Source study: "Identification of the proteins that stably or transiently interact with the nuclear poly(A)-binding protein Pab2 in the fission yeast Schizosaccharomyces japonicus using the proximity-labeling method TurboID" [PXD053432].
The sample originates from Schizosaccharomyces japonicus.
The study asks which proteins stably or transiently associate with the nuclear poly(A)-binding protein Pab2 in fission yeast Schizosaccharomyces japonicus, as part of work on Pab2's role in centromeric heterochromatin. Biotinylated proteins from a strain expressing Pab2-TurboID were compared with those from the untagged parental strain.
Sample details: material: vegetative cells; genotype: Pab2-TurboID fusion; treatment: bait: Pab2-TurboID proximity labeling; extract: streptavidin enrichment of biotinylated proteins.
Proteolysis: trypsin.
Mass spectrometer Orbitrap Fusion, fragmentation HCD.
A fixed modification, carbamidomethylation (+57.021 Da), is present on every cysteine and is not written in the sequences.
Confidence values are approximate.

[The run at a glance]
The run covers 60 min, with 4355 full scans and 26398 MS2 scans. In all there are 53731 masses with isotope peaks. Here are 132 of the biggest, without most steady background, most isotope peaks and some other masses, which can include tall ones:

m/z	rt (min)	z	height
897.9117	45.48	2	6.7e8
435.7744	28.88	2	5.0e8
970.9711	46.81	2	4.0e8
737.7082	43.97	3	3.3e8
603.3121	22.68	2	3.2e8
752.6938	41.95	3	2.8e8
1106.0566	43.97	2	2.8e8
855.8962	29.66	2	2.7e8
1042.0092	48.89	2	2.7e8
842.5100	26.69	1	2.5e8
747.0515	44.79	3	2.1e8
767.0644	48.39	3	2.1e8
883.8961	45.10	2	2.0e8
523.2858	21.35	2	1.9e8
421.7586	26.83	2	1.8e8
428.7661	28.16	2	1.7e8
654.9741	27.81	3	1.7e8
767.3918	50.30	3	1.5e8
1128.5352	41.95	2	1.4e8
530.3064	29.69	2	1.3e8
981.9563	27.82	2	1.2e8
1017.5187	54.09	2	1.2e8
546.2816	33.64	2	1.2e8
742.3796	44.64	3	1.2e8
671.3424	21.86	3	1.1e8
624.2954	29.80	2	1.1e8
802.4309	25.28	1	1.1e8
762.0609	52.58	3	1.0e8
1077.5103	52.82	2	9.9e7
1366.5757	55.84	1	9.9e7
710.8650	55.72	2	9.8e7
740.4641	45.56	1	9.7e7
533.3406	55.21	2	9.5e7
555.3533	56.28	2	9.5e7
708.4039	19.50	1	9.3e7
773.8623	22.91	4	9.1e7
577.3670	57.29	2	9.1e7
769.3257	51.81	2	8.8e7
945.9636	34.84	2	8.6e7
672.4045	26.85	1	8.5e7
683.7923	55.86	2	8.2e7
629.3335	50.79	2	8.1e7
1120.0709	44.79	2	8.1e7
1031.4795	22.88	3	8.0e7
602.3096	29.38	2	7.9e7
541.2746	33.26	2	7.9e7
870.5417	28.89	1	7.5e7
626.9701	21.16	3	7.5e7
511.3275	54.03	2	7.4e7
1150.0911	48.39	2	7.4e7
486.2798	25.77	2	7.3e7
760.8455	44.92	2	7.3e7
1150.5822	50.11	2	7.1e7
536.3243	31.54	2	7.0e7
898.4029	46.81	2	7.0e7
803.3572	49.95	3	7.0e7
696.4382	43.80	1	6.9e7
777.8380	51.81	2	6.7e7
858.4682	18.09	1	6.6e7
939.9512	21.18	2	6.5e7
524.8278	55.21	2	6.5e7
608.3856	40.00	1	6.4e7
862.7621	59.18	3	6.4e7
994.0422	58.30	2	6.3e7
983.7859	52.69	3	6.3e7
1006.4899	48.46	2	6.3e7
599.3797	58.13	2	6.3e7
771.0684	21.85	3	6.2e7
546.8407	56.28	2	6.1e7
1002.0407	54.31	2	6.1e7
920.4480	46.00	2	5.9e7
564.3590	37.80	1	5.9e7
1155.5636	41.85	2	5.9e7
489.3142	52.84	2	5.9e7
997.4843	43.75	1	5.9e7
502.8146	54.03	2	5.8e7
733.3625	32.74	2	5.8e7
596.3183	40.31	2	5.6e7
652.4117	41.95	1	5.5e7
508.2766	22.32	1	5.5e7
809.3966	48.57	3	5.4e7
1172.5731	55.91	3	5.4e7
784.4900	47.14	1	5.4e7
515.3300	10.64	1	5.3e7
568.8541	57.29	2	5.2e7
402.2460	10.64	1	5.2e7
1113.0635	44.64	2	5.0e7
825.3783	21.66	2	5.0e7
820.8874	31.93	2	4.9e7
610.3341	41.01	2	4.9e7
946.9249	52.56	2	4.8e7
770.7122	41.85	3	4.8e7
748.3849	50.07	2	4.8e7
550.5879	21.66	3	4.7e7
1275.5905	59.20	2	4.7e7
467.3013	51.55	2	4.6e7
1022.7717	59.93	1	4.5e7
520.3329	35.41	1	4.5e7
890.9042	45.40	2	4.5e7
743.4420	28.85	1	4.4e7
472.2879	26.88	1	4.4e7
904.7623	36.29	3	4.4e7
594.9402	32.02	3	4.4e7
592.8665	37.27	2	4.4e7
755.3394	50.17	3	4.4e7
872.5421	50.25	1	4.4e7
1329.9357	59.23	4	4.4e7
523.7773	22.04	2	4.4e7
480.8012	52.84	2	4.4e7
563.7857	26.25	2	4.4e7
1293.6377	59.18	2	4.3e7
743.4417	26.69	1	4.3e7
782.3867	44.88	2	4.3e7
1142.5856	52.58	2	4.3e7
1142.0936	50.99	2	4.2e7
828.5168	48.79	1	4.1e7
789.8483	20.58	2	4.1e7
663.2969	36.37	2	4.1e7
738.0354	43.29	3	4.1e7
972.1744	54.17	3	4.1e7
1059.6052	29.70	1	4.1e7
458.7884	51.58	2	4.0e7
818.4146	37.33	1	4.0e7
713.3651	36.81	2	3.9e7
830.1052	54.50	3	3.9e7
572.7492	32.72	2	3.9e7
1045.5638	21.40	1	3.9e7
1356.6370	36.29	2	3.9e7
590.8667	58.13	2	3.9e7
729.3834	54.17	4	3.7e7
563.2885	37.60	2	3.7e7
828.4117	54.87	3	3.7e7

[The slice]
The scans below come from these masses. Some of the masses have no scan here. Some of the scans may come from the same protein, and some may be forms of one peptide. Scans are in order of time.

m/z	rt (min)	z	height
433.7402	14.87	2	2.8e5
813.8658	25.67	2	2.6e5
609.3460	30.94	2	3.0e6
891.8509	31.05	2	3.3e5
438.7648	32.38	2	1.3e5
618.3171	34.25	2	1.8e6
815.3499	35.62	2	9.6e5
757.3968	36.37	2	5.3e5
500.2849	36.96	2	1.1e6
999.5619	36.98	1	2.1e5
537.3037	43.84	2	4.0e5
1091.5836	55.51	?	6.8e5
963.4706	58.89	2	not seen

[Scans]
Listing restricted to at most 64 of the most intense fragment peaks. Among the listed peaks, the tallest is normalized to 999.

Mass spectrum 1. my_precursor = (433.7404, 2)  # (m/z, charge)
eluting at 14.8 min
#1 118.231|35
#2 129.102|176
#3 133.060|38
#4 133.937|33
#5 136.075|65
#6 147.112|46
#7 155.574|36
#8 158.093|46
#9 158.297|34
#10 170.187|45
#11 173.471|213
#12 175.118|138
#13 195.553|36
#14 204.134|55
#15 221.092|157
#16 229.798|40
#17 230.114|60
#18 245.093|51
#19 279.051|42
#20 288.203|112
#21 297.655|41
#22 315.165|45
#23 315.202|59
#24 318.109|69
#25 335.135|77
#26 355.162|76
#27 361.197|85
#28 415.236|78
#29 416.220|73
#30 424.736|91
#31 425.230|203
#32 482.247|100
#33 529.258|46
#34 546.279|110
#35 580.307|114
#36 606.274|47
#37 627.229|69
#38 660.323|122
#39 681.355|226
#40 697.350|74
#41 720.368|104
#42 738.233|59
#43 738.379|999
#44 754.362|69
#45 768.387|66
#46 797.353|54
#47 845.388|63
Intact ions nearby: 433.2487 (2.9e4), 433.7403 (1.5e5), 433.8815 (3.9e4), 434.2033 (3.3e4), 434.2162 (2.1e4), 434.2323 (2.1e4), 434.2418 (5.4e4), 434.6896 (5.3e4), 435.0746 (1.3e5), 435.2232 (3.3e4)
Fragment assignments:
- 136.075: immonium Y
- 158.093: y1-NH3
- 175.118: y1
- 288.203: y2
- 424.736: parent-H2O++
- 425.230: parent-NH3++
- 580.307: y4
- 681.355: y5
- 720.368: y6-H2O
- 738.379: y6
Call: KGTYELR
ID confidence: 98%
Alternative assignments: none
Protein: 60S ribosomal protein L22 (rpl22, B6JV20)

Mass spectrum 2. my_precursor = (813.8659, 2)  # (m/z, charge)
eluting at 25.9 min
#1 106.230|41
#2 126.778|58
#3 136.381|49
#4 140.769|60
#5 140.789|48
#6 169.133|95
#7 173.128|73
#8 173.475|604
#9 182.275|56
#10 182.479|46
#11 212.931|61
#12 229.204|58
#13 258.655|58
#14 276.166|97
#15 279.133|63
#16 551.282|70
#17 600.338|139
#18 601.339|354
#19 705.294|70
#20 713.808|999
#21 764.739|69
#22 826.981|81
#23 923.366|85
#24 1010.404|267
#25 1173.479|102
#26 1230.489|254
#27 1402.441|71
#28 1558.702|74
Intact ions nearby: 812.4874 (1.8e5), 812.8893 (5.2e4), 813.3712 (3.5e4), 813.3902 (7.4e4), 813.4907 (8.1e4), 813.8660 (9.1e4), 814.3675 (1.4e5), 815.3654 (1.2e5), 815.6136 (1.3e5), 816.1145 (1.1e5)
Fragment assignments:
- 173.128: a2
- 276.166: y2
- 705.294: y13-NH3++
- 713.808: y13++
- 923.366: y8
- 1010.404: y9
- 1173.479: y10
- 1230.489: y11
Call: SIPVGYSTNDDSDTR
ID confidence: 90%
Alternative assignments: none
Protein: 1,3-beta-glucanosyltransferase (gas1, B6K097)

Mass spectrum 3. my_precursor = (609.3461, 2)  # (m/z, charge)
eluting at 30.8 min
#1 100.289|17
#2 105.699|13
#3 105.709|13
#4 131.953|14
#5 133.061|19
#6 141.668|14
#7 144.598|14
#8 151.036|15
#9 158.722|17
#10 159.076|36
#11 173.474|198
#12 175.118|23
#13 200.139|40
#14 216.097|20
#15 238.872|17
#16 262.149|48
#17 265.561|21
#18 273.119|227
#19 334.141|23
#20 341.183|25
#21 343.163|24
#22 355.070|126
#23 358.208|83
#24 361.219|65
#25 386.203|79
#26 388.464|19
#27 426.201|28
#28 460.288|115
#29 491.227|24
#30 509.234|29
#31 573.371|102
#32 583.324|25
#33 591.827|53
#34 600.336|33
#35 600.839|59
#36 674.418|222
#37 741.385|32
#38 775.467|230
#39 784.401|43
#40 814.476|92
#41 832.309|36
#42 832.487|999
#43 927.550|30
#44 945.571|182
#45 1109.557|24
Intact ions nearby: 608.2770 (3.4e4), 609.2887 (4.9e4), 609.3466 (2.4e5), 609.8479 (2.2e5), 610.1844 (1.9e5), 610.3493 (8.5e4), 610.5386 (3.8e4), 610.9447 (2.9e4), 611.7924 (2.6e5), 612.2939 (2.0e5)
Fragment assignments:
- 159.076: b2
- 175.118: y1
- 262.149: y2
- 273.119: b3
- 358.208: a4
- 361.219: y3
- 386.203: b4
- 426.201: b5-NH3
- 460.288: y4
- 573.371: y5
- 600.336: parent-H2O++
- 674.418: y6
- 775.467: y7
- 814.476: y8-H2O
- 832.487: y8
- 945.571: y9
Call: TGNLGTTIVVSR
ID confidence: 99%
Alternative assignments: none
Protein: 60S ribosomal protein L22 (rpl22, B6JV20)

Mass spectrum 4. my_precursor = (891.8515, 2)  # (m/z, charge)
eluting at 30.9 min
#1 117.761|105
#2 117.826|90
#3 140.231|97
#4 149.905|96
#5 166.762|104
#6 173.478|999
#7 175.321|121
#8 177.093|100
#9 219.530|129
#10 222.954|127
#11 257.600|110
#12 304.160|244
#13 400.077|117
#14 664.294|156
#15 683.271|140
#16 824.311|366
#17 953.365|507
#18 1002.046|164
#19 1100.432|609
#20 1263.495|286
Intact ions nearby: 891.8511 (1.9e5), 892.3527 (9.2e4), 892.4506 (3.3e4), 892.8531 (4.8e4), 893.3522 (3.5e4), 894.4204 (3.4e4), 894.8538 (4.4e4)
Fragment assignments:
- 304.160: y2
- 664.294: y6
- 683.271: b6
- 953.365: y8
- 1100.432: y9
- 1263.495: y10
Call: VSM(ox)ADYFECGSTDER
ID confidence: 90%
Alternative assignments: none
Protein: 1,3-beta-glucanosyltransferase (gas1, B6K097)

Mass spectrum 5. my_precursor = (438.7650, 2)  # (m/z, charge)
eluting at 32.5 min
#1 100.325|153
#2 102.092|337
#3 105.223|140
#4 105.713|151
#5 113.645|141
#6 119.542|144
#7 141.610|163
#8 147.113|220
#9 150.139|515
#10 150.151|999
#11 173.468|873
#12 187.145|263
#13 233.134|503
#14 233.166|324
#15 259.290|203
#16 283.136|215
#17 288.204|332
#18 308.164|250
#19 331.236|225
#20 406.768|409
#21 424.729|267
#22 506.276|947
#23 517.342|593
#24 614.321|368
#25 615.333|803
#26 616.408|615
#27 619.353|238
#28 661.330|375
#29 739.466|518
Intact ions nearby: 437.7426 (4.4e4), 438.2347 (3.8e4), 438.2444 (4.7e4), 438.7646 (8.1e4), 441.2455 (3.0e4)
Fragment assignments:
- 147.113: y1
- 233.134: a2
- 331.236: y3
- 406.768: parent-CH4SO++
- 517.342: y5
- 616.408: y6
Call: M(ox)LVSVALK
ID confidence: 65%
Alternative assignments: none
Protein: glutamate--tRNA ligase (gus1, B6K3T6), if the peptide is right

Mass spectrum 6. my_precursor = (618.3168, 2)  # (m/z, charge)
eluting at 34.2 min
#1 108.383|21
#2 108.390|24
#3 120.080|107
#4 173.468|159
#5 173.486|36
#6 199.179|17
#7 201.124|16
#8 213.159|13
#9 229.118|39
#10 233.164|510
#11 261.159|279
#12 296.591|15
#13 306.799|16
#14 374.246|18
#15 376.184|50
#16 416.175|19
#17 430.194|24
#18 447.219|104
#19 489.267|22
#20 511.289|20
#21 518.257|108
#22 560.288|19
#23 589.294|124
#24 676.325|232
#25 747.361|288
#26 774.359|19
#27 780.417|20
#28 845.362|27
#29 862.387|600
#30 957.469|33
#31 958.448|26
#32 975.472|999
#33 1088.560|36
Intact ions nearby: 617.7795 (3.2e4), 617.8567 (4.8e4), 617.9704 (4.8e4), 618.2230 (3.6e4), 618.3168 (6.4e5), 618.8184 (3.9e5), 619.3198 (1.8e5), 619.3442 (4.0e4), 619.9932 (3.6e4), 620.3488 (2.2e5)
Fragment assignments:
- 120.080: immonium F
- 201.124: internal-ID-CO
- 229.118: internal-ID
- 233.164: a2
- 261.159: b2
- 374.246: b3
- 376.184: y3
- 430.194: y4-NH3
- 447.219: y4
- 489.267: b4
- 518.257: y5
- 589.294: y6
- 676.325: y7
- 747.361: y8
- 845.362: y9-NH3
- 862.387: y9
- 957.469: b10-NH3
- 958.448: y10-NH3
- 975.472: y10
- 1088.560: y11
Call: FIIDASAAANDK
ID confidence: 99%
Alternative assignments: none
Protein: 60S ribosomal protein L22 (rpl22, B6JV20)

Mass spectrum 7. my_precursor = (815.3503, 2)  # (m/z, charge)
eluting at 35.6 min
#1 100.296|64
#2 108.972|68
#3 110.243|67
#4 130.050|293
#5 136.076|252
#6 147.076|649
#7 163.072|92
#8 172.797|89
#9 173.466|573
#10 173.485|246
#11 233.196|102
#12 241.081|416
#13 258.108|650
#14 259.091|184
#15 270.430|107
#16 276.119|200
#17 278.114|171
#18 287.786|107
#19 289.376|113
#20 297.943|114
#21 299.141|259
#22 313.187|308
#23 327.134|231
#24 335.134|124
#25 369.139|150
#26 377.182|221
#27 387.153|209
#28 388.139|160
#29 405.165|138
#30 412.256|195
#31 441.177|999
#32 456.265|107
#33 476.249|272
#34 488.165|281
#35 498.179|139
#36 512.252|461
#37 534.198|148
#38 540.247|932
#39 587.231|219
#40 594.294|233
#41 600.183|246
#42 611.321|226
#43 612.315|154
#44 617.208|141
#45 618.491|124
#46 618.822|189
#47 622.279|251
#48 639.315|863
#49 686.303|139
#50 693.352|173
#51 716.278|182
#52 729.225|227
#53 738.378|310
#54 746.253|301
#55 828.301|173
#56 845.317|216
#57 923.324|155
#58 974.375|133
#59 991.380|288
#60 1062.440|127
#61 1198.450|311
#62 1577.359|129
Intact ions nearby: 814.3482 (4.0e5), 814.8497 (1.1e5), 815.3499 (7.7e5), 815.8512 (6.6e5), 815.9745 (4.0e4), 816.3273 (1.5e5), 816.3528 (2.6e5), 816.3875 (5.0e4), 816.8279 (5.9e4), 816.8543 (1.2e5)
Fragment assignments:
- 130.050: y1-NH3
- 136.076: immonium Y
- 147.076: y1
- 258.108: y2-H2O
- 259.091: y2-NH3
- 276.119: y2
- 278.114: internal-YN
- 299.141: a2
- 313.187: internal-NVV
- 327.134: b2
- 377.182: internal-YNV
- 387.153: y3-H2O
- 388.139: y3-NH3
- 405.165: y3
- 412.256: internal-NVVV
- 441.177: b3
- 476.249: internal-YNVV
- 488.165: internal-DNEE
- 512.252: a4
- 534.198: y4
- 540.247: b4
- 611.321: a5
- 622.279: b5-NH3
- 639.315: b5
- 738.378: b6
- 974.375: y8-NH3
- 991.380: y8
Call: YYNVVVDNEEEEQ
ID confidence: 99%
Alternative assignments: none
Protein: 60S ribosomal protein L22 (rpl22, B6JV20)

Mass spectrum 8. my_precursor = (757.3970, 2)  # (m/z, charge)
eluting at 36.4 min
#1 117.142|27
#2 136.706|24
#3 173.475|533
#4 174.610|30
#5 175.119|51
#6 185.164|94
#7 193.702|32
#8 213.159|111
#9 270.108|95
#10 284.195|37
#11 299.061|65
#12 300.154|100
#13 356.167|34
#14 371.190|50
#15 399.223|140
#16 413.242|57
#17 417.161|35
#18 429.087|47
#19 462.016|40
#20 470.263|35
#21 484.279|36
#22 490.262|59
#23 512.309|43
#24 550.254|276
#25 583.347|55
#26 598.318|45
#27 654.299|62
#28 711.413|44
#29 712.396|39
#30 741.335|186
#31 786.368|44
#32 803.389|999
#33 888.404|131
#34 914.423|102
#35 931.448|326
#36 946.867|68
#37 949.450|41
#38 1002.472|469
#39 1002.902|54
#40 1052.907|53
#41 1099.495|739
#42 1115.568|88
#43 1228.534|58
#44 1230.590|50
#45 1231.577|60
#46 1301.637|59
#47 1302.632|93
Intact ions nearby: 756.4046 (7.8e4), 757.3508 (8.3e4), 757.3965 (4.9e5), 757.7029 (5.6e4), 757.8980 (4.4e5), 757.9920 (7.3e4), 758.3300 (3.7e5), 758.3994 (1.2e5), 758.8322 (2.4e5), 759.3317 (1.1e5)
Fragment assignments:
- 175.119: y1
- 185.164: a2
- 213.159: b2
- 284.195: b3
- 300.154: internal-LAD
- 371.190: internal-ADLA
- 399.223: b4
- 413.242: internal-LADL
- 490.262: y4
- 512.309: b5
- 583.347: b6
- 711.413: b7
- 786.368: y7-NH3
- 803.389: y7
- 914.423: y8-NH3
- 931.448: y8
- 1002.472: y9
- 1115.568: y10
- 1230.590: y11
- 1301.637: y12
- 1302.632: y12 M+1
Call: VLADLAQPSESIDR
ID confidence: 99%
Alternative assignments: none
Protein: 1,3-beta-glucanosyltransferase (gas1, B6K097)

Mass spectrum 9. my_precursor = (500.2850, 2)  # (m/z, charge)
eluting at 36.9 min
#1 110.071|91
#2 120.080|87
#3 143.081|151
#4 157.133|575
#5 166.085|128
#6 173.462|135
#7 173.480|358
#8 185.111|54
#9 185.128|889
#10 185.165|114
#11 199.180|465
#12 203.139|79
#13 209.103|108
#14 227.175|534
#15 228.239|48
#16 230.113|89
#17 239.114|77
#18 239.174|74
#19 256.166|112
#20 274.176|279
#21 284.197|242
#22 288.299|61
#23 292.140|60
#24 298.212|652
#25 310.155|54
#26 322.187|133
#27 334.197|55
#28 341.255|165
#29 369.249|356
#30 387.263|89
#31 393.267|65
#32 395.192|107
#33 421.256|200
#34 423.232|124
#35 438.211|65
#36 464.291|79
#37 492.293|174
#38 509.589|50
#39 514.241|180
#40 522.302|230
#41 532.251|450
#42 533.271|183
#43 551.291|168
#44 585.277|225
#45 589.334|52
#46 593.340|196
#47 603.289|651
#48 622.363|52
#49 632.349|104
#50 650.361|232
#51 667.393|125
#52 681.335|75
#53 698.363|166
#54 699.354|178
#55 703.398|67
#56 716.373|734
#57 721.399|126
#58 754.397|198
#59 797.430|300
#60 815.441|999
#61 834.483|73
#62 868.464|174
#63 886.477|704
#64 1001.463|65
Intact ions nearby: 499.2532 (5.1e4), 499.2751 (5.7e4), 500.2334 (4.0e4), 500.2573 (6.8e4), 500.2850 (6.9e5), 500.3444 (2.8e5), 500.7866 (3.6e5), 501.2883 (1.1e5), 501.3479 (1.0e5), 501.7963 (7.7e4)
Fragment assignments:
- 110.071: immonium H
- 120.080: immonium F
- 157.133: a2
- 166.085: y1
- 185.128: b2
- 209.103: internal-AH
- 230.113: internal-TQ
- 239.114: internal-HT
- 284.197: b3
- 322.187: internal-IAH
- 395.192: y3
- 421.256: internal-VIAH
- 423.232: internal-IAHT
- 438.211: internal-AHTQ
- 514.241: y4-H2O
- 532.251: y4
- 585.277: y5-H2O
- 603.289: y5
- 698.363: y6-H2O
- 716.373: y6
- 797.430: y7-H2O
- 815.441: y7
- 834.483: b8
- 868.464: y8-H2O
- 886.477: y8
Call: IAVIAHTQF
ID confidence: 99%
Alternative assignments: none
Protein: 60S ribosomal protein L22 (rpl22, B6JV20)

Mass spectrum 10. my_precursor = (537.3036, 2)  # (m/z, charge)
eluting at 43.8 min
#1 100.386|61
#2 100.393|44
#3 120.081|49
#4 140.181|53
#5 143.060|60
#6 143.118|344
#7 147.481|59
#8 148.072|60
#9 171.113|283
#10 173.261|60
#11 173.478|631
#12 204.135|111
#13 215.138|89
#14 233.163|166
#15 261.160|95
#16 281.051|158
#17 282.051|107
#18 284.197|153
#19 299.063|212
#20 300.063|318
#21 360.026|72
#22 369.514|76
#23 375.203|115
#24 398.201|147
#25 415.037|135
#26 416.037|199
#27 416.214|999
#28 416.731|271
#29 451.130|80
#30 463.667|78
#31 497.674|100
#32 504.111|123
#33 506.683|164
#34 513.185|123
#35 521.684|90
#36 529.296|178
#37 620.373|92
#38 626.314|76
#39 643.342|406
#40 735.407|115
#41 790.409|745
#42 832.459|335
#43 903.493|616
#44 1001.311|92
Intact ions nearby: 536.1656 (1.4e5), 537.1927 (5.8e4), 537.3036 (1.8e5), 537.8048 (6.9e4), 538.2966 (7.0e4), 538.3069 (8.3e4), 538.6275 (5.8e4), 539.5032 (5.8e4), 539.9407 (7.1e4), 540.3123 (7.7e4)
Fragment assignments:
- 120.081: immonium F
- 143.118: a2
- 171.113: b2
- 204.135: y2
- 233.163: internal-LF-CO
- 261.160: internal-LF
- 284.197: b3
- 375.203: internal-LFN
- 398.201: y4-H2O
- 416.214: y4
- 529.296: y5
- 626.314: y6-NH3
- 643.342: y6
- 790.409: y7
- 903.493: y8
Call: AVLFNIPDGK
ID confidence: 99%
Alternative assignments: none
Protein: glutamate--tRNA ligase (gus1, B6K3T6)

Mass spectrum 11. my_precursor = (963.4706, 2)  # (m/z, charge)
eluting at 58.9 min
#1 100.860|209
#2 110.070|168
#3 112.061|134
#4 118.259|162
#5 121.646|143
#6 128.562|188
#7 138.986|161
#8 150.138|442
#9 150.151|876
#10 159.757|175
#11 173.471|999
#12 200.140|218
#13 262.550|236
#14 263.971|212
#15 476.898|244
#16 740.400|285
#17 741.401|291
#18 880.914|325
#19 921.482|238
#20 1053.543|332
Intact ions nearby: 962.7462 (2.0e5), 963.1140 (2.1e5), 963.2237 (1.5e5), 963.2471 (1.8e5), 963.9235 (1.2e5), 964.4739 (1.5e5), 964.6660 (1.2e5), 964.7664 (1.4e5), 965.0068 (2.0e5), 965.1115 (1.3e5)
Fragment assignments: none made
Call: unidentified

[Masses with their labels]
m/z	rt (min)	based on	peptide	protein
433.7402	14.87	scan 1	KGTYELR	rpl22
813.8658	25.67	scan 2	SIPVGYSTNDDSDTR	gas1
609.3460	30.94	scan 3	TGNLGTTIVVSR	rpl22
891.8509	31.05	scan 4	VSM(ox)ADYFECGSTDER	gas1
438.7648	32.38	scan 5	M(ox)LVSVALK (uncertain)	gus1, if the peptide is right
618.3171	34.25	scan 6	FIIDASAAANDK	rpl22
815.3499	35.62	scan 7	YYNVVVDNEEEEQ	rpl22
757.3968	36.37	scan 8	VLADLAQPSESIDR	gas1
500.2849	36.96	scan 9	IAVIAHTQF	rpl22
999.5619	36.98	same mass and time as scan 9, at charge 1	IAVIAHTQF	rpl22
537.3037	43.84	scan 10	AVLFNIPDGK	gus1
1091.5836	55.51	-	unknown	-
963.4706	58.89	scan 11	unknown	-

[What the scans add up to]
- Scans 1, 3, 6, 7 and 9: 5 peptides of 60S ribosomal protein L22 (rpl22, B6JV20). These scans cover residues 12-23, 44-55, 61-69 and 98-117 of its 117 residues.
- Scans 2, 4 and 8: 3 peptides of 1,3-beta-glucanosyltransferase (gas1, B6K097). These scans cover residues 113-126 and 192-221 of its 545 residues.